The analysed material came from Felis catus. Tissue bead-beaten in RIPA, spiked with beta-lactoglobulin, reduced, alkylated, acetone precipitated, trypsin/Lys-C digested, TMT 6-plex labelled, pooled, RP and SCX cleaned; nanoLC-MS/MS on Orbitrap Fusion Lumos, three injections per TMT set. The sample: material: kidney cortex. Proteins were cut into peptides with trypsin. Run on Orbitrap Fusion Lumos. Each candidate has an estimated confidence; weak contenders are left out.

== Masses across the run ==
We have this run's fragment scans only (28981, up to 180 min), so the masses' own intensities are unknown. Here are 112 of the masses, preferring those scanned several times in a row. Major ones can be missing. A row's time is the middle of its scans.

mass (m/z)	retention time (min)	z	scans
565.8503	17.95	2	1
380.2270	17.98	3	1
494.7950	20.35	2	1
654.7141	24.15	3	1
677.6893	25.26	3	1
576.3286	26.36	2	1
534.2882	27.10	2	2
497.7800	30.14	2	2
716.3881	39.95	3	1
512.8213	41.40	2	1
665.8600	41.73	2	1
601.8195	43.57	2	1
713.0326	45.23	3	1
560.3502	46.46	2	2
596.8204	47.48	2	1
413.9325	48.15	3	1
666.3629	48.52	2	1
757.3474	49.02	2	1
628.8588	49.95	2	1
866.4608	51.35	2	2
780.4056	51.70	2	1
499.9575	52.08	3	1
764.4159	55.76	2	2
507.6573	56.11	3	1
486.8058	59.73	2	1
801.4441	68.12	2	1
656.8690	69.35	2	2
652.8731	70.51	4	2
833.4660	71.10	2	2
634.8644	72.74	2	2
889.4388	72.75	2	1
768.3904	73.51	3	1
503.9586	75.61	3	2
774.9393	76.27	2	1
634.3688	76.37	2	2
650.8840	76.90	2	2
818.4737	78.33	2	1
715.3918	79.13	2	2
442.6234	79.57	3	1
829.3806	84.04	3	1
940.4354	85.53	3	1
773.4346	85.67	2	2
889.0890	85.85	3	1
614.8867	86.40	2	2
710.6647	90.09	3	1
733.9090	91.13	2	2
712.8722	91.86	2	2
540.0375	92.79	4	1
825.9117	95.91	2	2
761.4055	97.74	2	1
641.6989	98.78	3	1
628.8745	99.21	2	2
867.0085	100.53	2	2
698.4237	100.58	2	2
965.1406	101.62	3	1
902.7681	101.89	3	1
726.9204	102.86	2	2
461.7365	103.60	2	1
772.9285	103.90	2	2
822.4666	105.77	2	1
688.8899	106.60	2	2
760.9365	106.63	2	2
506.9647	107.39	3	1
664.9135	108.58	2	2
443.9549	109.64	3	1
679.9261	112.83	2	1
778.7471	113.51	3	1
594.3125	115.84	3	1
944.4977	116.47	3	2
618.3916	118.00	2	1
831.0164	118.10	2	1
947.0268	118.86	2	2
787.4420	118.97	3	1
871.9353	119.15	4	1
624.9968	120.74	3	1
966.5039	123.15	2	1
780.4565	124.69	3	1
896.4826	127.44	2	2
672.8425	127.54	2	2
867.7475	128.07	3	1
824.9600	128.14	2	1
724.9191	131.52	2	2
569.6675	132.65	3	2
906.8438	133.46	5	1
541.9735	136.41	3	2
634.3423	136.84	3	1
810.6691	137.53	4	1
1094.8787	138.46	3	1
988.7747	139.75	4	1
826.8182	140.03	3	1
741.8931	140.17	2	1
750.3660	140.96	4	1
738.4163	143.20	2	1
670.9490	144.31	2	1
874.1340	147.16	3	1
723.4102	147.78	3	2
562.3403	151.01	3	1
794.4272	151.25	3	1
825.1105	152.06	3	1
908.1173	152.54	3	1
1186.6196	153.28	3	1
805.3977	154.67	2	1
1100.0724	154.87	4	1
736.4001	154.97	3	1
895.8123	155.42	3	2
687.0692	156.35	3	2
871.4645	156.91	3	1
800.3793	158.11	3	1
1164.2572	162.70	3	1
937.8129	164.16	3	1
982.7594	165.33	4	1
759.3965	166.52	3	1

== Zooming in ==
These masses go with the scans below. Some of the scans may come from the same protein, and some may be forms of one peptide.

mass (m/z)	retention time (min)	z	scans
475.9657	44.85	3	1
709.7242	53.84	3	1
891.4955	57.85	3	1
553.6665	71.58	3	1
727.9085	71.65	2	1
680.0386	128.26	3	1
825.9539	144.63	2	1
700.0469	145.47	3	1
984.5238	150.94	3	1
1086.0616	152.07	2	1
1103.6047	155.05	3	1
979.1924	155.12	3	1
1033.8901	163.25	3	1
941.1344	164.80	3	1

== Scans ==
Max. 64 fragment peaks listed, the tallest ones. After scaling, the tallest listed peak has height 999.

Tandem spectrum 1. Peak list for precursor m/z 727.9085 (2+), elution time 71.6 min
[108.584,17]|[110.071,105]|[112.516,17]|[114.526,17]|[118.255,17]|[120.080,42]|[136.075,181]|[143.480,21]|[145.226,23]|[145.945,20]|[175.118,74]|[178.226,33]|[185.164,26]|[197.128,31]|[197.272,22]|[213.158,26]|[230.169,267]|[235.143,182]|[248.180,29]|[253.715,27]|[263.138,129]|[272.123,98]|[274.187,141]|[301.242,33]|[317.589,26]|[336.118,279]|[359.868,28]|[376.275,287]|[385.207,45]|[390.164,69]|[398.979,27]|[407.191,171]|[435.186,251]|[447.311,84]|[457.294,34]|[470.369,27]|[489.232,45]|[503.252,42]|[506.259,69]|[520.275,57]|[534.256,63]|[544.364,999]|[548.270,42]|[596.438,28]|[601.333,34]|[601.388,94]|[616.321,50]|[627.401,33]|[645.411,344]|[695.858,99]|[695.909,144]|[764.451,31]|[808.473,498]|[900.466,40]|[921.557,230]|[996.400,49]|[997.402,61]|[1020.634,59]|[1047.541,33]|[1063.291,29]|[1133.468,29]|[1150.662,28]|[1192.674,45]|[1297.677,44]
Possible peptides:
* VYGDVIYTPAK[TMT6plex] 0.99
Protein: Succinate-semialdehyde dehydrogenase (ALDH5A1, A0ABI7ZDB1)
Annotated peaks:
ion	m/z
y1	376.275
y2	447.311
y3	544.364
y4	645.411
y5	808.473
y6	921.557
y7	1020.634
y9	1192.674
b2	263.138
b4	435.186
b5	534.256
y4-H2O	627.401
a2	235.143
a4	407.191
a5	506.259
internal VI-CO	185.164
internal VI	213.158
internal GDV	272.123
internal YGD	336.118
internal GDVI	385.207
Imm-Y	136.075
tag ion	230.169

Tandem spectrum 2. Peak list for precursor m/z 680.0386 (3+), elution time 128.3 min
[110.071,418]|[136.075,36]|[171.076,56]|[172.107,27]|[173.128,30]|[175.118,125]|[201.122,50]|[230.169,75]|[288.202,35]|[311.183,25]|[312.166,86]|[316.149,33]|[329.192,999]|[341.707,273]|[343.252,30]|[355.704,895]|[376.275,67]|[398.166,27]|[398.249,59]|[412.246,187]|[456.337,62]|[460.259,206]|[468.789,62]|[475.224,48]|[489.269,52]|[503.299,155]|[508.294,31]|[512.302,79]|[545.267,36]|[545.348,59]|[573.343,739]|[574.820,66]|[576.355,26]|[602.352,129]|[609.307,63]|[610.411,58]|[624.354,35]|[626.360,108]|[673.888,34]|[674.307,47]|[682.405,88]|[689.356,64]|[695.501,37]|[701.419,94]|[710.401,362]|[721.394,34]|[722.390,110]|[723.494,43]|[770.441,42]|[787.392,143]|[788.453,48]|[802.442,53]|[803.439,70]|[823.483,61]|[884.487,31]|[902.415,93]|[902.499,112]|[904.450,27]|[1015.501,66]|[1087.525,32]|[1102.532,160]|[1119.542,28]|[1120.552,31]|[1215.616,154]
Possible peptides:
* [TMT6plex]-TELHILSLDLETDPGR 0.99
Protein: Ig-like domain-containing protein (A0ABI8AF47)
Annotated peaks:
ion	m/z
y1	175.118
y3	329.192
y5	545.267
y6	674.307
y7	787.392
y8	902.415
y9	1015.501
y10	1102.532
y11	1215.616
b2	460.259
b3	573.343
b4	710.401
b4 2+	355.704
b5	823.483
b5 2+	412.246
b6 2+	468.789
b7 2+	512.302
b9 2+	626.360
y3-H2O	311.183
y3-NH3	312.166
b7-H2O 2+	503.299
a3	545.348
a4	682.405
internal LS-CO	173.128
internal LS	201.122
internal SLD	316.149
Imm-H	110.071
tag ion	230.169

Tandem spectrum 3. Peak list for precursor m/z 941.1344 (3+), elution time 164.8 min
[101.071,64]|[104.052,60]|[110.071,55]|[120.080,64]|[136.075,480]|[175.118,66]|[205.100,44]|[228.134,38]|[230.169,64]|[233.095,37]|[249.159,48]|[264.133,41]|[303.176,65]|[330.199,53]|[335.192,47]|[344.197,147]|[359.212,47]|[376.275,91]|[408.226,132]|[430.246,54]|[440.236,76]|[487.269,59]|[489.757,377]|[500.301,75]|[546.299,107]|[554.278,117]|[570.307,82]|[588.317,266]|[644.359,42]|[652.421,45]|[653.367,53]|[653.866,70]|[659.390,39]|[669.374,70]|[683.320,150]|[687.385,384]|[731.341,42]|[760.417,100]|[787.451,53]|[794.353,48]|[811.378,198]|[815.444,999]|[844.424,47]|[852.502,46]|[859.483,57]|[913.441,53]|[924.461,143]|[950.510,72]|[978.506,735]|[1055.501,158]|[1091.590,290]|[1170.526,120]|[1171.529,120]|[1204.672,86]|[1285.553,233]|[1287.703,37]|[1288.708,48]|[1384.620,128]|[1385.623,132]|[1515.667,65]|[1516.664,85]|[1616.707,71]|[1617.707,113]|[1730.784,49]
Possible peptides: not identified
Part of the spectrum fits: [TMT6plex]-EQTVQYILTMVDDMLQENHQR (3+), giving y1 175.118, y2 303.176, y3 440.236, b2 487.269, y4 554.278, b3 588.317, y5 683.320, b4 687.385, y6 811.378, b5 815.444, y7 924.461, b6 978.506, y8 1055.501, b7 1091.590, y9 1170.526, b8 1204.672, y10 1285.553, y11 1384.620, y12 1515.667, y13 1616.707

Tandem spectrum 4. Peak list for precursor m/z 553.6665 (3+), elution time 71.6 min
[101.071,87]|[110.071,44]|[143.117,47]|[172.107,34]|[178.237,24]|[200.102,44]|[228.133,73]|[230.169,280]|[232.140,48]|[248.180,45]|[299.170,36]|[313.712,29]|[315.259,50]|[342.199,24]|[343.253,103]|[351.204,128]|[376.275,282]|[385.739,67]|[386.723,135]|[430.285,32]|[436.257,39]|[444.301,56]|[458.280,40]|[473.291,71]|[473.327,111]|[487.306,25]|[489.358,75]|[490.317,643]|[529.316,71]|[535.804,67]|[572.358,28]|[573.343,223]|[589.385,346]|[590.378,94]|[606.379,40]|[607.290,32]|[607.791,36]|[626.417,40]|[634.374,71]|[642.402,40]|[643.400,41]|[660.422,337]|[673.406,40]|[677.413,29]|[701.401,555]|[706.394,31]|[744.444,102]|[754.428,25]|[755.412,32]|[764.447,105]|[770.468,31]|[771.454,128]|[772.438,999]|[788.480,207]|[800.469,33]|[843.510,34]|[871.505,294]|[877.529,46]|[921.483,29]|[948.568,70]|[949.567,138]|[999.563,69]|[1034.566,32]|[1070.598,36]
Possible peptides:
* [TMT6plex]-LTEQAVQAVNK[TMT6plex] 0.99
Protein: Serine/threonine-protein phosphatase CPPED1 (CPPED1, A0ABI7WIN5)
Annotated peaks:
ion	m/z
y1	376.275
y2	490.317
y3	589.385
y4	660.422
y5	788.480
b1	343.253
b2	444.301
b3	573.343
b4	701.401
b5	772.438
b6	871.505
b7	999.563
b8	1070.598
y2-NH3	473.291
y3-NH3	572.358
y4-NH3	643.400
y5-NH3	771.454
b5-H2O	754.428
b5-NH3	755.412
a1	315.259
a4	673.406
a5	744.444
a6	843.510
internal QA-CO	172.107
internal QA	200.102
internal VQ	228.133
internal QAV	299.170
Imm-Q	101.071
tag ion	230.169

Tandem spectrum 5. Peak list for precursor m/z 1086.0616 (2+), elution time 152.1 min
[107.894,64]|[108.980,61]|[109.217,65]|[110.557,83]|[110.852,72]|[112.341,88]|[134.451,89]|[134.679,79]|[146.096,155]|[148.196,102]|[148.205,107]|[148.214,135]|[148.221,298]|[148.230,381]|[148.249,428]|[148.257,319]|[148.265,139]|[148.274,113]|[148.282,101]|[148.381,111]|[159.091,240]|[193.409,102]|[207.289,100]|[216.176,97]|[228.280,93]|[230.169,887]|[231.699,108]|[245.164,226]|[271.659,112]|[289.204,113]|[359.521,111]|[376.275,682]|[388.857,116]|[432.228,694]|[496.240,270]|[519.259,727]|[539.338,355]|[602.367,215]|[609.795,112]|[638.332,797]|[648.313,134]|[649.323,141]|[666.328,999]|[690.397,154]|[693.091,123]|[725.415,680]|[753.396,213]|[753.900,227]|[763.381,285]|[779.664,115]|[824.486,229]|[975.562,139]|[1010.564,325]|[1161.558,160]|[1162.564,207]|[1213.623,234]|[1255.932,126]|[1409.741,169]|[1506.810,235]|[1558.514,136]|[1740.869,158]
Possible peptides:
* [TMT6plex]-SDSFPPVSDWVWYK[TMT6plex] 0.99
Protein: Ig-like domain-containing protein (A0ABI8AF47)
Annotated peaks:
ion	m/z
y1	376.275
y2	539.338
y3	725.415
y4	824.486
y5	1010.564
y10 2+	753.396
b2	432.228
b3	519.259
b4	666.328
b5	763.381
b9	1161.558
b4-H2O	648.313
a1	289.204
a4	638.332
internal PPVSD	496.240
Imm-W	159.091
tag ion	230.169
y10 2+ M+1	753.900
b9 M+1	1162.564

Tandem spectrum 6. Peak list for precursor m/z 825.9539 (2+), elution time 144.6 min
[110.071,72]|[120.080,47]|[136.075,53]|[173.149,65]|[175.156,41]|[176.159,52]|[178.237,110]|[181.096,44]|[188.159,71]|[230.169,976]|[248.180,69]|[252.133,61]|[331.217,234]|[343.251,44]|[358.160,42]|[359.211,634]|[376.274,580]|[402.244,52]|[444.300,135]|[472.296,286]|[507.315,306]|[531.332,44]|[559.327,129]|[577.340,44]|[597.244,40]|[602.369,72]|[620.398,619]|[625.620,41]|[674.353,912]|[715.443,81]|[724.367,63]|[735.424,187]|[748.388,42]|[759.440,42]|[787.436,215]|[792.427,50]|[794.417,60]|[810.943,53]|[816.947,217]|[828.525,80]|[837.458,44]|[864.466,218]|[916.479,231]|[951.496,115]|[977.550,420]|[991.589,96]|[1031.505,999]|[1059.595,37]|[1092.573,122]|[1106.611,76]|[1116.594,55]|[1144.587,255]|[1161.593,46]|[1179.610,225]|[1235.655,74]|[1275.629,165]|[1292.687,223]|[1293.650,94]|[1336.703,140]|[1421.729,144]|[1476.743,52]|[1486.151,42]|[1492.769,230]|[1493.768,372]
Possible peptides:
* [TMT6plex]-ELSDLEDLMK[TMT6plex] 0.99
Protein: VOC domain-containing protein (CALB2, A0ABI8ANG1)
Annotated peaks:
ion	m/z
y1	376.274
y2	507.315
y3	620.398
y4	735.424
y5	864.466
y6	977.550
y7	1092.573
y8	1179.610
y9	1292.687
b1	359.211
b2	472.296
b3	559.327
b4	674.353
b5	787.436
b6	916.479
b7	1031.505
b8	1144.587
b9	1275.629
y8-H2O	1161.593
a1	331.217
a2	444.300
a3	531.332
a5	759.440
a8	1116.594
p-H2O 2+	816.947
internal DLE	358.160
tag ion	230.169

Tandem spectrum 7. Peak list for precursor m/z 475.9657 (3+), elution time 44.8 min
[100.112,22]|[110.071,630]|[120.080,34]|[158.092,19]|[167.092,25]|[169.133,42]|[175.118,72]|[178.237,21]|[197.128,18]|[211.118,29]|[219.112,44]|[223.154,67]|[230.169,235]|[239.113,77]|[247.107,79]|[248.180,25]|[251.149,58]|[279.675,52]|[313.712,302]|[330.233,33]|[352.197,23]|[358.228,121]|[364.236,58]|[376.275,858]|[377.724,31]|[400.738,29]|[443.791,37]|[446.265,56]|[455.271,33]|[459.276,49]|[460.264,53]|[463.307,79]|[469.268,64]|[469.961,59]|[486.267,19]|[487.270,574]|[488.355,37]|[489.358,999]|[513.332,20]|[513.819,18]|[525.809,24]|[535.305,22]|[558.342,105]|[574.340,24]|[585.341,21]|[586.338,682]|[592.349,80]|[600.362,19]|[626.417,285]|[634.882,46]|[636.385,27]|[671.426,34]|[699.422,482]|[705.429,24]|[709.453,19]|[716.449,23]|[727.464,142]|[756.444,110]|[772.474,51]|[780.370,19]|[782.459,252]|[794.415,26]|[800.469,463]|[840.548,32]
Possible peptides:
* [TMT6plex]-QEVLTHLK[TMT6plex] 0.99
Protein: Importin N-terminal domain-containing protein (XPO1, A0ABI7VS72)
Annotated peaks:
ion	m/z
y1	376.275
y2	489.358
y3	626.417
y3 2+	313.712
y4	727.464
y4 2+	364.236
y5	840.548
b1	358.228
b2	487.270
b3	586.338
b4	699.422
b5	800.469
b6 2+	469.268
b7 2+	525.809
y4-H2O	709.453
b5-H2O	782.459
b6-H2O 2+	460.264
a1	330.233
a2	459.276
a3	558.342
a4	671.426
a5	772.474
p-H2O 3+	469.961
internal TH-CO	211.118
internal HL-CO	223.154
internal TH	239.113
internal HL	251.149
internal LTH	352.197
Imm-H	110.071
tag ion	230.169

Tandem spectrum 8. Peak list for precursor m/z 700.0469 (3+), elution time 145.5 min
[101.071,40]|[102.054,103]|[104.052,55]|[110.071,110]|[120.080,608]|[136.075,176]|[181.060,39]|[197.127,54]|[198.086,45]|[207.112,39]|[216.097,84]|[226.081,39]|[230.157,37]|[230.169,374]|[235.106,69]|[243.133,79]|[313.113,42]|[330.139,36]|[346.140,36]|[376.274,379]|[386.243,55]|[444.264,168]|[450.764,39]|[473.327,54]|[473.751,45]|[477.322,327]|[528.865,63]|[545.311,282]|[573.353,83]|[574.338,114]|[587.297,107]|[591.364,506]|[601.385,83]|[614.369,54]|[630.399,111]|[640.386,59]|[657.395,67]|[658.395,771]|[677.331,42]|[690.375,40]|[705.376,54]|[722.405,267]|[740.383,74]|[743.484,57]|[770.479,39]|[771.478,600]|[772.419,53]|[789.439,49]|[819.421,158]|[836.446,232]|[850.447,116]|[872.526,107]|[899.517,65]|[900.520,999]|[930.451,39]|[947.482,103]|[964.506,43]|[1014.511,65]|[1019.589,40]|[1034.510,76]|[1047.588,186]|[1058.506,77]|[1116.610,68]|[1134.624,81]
Possible peptides:
* [TMT6plex]-VDTILEFSQNMNTK[TMT6plex] 0.99
Protein: Importin N-terminal domain-containing protein (XPO1, A0ABI7VS72)
Annotated peaks:
ion	m/z
y1	376.274
y2	477.322
y3	591.364
y4	722.405
y5	836.446
y6	964.506
b2	444.264
b3	545.311
b4	658.395
b5	771.478
b6	900.520
b7	1047.588
b8	1134.624
y2-H2O 2+	230.157
y3-H2O	573.353
y3-NH3	574.338
y4-NH3	705.376
y5-NH3	819.421
y6-NH3	947.482
y6-H2O 2+	473.751
y7-NH3	1034.510
b4-H2O	640.386
b8-H2O	1116.610
a4	630.399
a5	743.484
a6	872.526
a7	1019.589
internal SQ-H2O	198.086
internal FS-CO	207.112
internal SQ	216.097
internal FS	235.106
internal LE	243.133
internal SQN	330.139
Imm-Q	101.071
Imm-E	102.054
Imm-M	104.052
Imm-F	120.080
tag ion	230.169

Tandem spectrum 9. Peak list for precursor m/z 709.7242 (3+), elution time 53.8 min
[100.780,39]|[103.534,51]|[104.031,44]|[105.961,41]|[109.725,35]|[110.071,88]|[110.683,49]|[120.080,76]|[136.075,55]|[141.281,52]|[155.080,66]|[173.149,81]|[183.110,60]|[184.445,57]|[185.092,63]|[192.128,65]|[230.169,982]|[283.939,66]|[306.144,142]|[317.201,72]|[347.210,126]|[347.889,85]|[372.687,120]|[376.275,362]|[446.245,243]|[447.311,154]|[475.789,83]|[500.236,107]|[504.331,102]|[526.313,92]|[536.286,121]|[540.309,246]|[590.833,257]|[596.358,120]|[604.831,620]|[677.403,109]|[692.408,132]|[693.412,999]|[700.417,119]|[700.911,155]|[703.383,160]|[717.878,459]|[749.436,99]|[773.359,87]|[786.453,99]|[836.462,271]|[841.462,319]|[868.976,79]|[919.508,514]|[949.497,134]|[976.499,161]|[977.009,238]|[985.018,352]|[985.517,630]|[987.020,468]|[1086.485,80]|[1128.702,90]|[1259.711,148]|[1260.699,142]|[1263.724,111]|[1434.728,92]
Possible peptides:
* [TMT6plex]-TDFK[TMT6plex]EEPEPGYK[TMT6plex] 0.99
Protein: glutamine--tRNA ligase (QARS1, A0ABI8ASW9)
Annotated peaks:
ion	m/z
y1	376.275
y3	596.358
y4	693.412
y4 2+	347.210
y6	919.508
y10 2+	841.462
b2	446.245
b4 2+	475.789
b5 2+	540.309
b6 2+	604.831
b8 2+	717.878
Imm-F	120.080
Imm-Y	136.075
tag ion	230.169

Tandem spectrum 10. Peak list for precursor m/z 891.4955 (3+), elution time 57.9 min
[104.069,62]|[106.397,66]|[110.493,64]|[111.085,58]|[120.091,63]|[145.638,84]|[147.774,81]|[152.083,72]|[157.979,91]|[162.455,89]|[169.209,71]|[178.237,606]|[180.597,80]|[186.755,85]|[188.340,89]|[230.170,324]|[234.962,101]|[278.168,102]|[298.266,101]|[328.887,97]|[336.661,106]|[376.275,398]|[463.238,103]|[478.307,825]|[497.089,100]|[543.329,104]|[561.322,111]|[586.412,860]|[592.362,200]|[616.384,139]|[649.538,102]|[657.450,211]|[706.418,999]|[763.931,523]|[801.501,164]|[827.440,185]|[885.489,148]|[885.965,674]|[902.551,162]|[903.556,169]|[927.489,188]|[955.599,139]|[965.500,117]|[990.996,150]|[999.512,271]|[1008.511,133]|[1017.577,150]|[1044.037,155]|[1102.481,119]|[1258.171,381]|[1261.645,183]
Possible peptides:
* [TMT6plex]-RK[TMT6plex]PDEVLDDEDTGSAPLK[TMT6plex] 0.99
Protein: Ig-like domain-containing protein (A0ABI8AF47)
Annotated peaks:
ion	m/z
y1	376.275
y3	586.412
y4	657.450
y6	801.501
y7	902.551
y8	1017.577
y10	1261.645
b4	955.599
b4 2+	478.307
b6 2+	592.362
b8 2+	706.418
b9 2+	763.931
b11 2+	885.965
b14 2+	1008.511
b15 2+	1044.037
b12-H2O 2+	927.489
b14-H2O 2+	999.512
p-H2O 3+	885.489
tag ion	230.170
y7 M+1	903.556

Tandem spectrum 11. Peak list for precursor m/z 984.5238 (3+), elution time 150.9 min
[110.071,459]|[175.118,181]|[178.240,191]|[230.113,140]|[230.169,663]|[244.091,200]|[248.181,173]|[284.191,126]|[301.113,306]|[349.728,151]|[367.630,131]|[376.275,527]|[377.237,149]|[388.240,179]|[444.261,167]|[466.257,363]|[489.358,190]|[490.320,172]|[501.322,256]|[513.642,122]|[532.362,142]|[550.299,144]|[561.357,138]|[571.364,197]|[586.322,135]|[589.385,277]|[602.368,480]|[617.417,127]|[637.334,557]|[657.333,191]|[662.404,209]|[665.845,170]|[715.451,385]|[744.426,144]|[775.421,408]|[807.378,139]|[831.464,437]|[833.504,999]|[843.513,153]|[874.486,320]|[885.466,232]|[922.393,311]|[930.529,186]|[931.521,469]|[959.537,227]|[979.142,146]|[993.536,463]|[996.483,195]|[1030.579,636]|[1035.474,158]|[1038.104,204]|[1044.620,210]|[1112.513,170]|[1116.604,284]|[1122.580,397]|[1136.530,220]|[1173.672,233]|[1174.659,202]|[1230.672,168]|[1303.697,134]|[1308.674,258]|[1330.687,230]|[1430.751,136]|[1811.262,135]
Possible peptides:
* [TMT6plex]-LEVGM[Oxidation]VGVNEGLISSVEC[Carbamidomethyl]PFGGVK[TMT6plex] 0.99
Protein: Succinate-semialdehyde dehydrogenase (ALDH5A1, A0ABI7ZDB1)
Annotated peaks:
ion	m/z
y1	376.275
y3	532.362
y4	589.385
y6	833.504
y7	993.536
y8	1122.580
y10	1308.674
b3	571.364
b5	775.421
b6	874.486
b8	1030.579
b11	1330.687
internal NEG	301.113
tag ion	230.169
Probable co-eluting peptide: [TMT6plex]-GTITIQDTGIGMTQEELVSNLGTIAR (3+), giving y1 175.118, b2 388.240, b3 501.322, b4 602.368, b5 715.451, y8 831.464, b6 843.513, y9 930.529, b9 1116.604

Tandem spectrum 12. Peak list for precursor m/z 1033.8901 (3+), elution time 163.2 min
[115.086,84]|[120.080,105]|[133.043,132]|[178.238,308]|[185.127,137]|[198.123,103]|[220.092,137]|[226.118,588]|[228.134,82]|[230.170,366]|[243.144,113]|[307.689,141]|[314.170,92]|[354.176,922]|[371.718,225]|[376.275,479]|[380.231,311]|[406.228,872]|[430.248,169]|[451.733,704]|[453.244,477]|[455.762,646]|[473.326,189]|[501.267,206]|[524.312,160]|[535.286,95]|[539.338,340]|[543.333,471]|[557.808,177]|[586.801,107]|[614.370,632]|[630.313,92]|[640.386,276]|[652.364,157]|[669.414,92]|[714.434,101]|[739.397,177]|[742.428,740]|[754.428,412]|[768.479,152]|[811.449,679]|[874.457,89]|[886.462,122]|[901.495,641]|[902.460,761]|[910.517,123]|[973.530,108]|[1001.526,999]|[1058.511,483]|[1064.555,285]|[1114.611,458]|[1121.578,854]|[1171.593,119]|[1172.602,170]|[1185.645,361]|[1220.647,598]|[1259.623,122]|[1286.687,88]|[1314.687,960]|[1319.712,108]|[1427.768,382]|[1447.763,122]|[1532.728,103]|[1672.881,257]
Possible peptides:
* [TMT6plex]-EALAQC[Carbamidomethyl]VLAEIPQQVVGYFNTYK[TMT6plex] 0.99
Protein: C2 domain-containing protein (CPNE3, A0ABI7XRD3)
Annotated peaks:
ion	m/z
y1	376.275
y2	539.338
y3	640.386
y4	754.428
y5	901.495
y6	1064.555
y7	1121.578
y8	1220.647
y9	1319.712
y10	1447.763
y12	1672.881
b2	430.248
b3	543.333
b4	614.370
b5	742.428
b6	902.460
b7	1001.526
b8	1114.611
b9	1185.645
b10	1314.687
b11	1427.768
a5	714.434
a6	874.457
a7	973.530
a10	1286.687
internal AL	185.127
internal PQ-CO	198.123
internal PQ	226.118
internal QV	228.134
internal LAE	314.170
internal PQQ	354.176
internal PQQV	453.244
Imm-F	120.080
Imm-C(cam)	133.043
tag ion	230.170

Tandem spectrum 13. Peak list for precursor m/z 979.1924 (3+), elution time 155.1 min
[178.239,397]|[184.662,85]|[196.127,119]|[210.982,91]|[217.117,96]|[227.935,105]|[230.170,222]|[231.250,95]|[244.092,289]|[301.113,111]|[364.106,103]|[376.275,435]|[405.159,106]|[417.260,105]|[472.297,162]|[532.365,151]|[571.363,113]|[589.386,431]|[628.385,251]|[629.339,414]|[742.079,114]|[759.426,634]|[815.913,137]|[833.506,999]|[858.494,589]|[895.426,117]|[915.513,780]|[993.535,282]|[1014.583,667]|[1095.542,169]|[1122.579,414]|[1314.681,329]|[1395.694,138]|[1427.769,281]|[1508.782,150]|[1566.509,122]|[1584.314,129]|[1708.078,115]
Relative to scan 11, the neutral mass is about 15.99 Da lighter. Shared peaks include that scan's b3, y1, y3, y4, y6, y7 and y8. Moved by the same mass: scan 11's b5 to 759.426, b6 to 858.494, b8 to 1014.583, b11 to 1314.681.
Possible peptides:
* [TMT6plex]-LEVGMVGVNEGLISSVEC[Carbamidomethyl]PFGGVK[TMT6plex] 0.99
Protein: Succinate-semialdehyde dehydrogenase (ALDH5A1, A0ABI7ZDB1)
Annotated peaks:
ion	m/z
y1	376.275
y3	532.365
y4	589.386
y6	833.506
y6 2+	417.260
y7	993.535
y8	1122.579
y12	1508.782
b2	472.297
b3	571.363
b4	628.385
b5	759.426
b6	858.494
b7	915.513
b8	1014.583
b11	1314.681
b12	1427.769
internal NE	244.092
internal NEG	301.113
internal C[Carbamidomethyl]PF	405.159
tag ion	230.170

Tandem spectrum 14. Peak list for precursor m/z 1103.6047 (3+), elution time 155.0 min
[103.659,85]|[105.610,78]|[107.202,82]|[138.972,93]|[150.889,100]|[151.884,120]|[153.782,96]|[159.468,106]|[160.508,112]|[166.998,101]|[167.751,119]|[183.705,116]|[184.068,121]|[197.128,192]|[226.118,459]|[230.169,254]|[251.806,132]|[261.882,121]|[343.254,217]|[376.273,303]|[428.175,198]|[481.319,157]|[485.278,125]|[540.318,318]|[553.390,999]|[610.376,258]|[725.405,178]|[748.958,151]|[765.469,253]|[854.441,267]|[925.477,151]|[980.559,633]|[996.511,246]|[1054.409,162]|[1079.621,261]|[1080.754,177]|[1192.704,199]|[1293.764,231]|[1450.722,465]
Possible peptides:
* [TMT6plex]-LPIPDSQVITINPQLPVEEAAEDYAK[TMT6plex] 0.99
Protein: 6-phosphogluconolactonase (PGLS, A0ABI8AAY0)
Annotated peaks:
ion	m/z
y1	376.273
y3	610.376
y4	725.405
y5	854.441
y6	925.477
y7	996.511
y11	1450.722
b1	343.254
b3	553.390
b5	765.469
b7	980.559
b8	1079.621
b9	1192.704
b10	1293.764
internal PV	197.128
internal PQ	226.118
internal PDSQ	428.175
tag ion	230.169

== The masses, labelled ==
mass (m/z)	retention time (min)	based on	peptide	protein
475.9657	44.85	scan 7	[TMT6plex]-QEVLTHLK[TMT6plex]	XPO1
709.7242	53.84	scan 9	[TMT6plex]-TDFK[TMT6plex]EEPEPGYK[TMT6plex]	QARS1
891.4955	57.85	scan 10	[TMT6plex]-RK[TMT6plex]PDEVLDDEDTGSAPLK[TMT6plex]	Ig-like domain-containing protein (A0ABI8AF47)
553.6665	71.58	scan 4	[TMT6plex]-LTEQAVQAVNK[TMT6plex]	CPPED1
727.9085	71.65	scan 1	VYGDVIYTPAK[TMT6plex]	ALDH5A1
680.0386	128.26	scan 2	[TMT6plex]-TELHILSLDLETDPGR	Ig-like domain-containing protein (A0ABI8AF47)
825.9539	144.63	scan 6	[TMT6plex]-ELSDLEDLMK[TMT6plex]	CALB2
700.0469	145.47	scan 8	[TMT6plex]-VDTILEFSQNMNTK[TMT6plex]	XPO1
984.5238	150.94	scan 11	[TMT6plex]-LEVGM[Oxidation]VGVNEGLISSVEC[Carbamidomethyl]PFGGVK[TMT6plex]	ALDH5A1
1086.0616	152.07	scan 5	[TMT6plex]-SDSFPPVSDWVWYK[TMT6plex]	Ig-like domain-containing protein (A0ABI8AF47)
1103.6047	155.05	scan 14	[TMT6plex]-LPIPDSQVITINPQLPVEEAAEDYAK[TMT6plex]	PGLS
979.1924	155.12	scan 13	[TMT6plex]-LEVGMVGVNEGLISSVEC[Carbamidomethyl]PFGGVK[TMT6plex]	ALDH5A1
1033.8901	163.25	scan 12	[TMT6plex]-EALAQC[Carbamidomethyl]VLAEIPQQVVGYFNTYK[TMT6plex]	CPNE3
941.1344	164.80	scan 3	unassigned	-

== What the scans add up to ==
- Scans 1, 11 and 13: 2 peptides of Succinate-semialdehyde dehydrogenase (ALDH5A1, A0ABI7ZDB1). These scans cover residues 162-172 and 473-496 of its 523 residues.
- Scans 2, 5 and 10: 3 peptides of Ig-like domain-containing protein (A0ABI8AF47). These scans cover residues 177-190, 216-231 and 282-299 of its 317 residues.
- Scans 7 and 8: 2 peptides of Importin N-terminal domain-containing protein (XPO1, A0ABI7VS72). These scans cover residues 47-54 and 63-76 of its 1071 residues.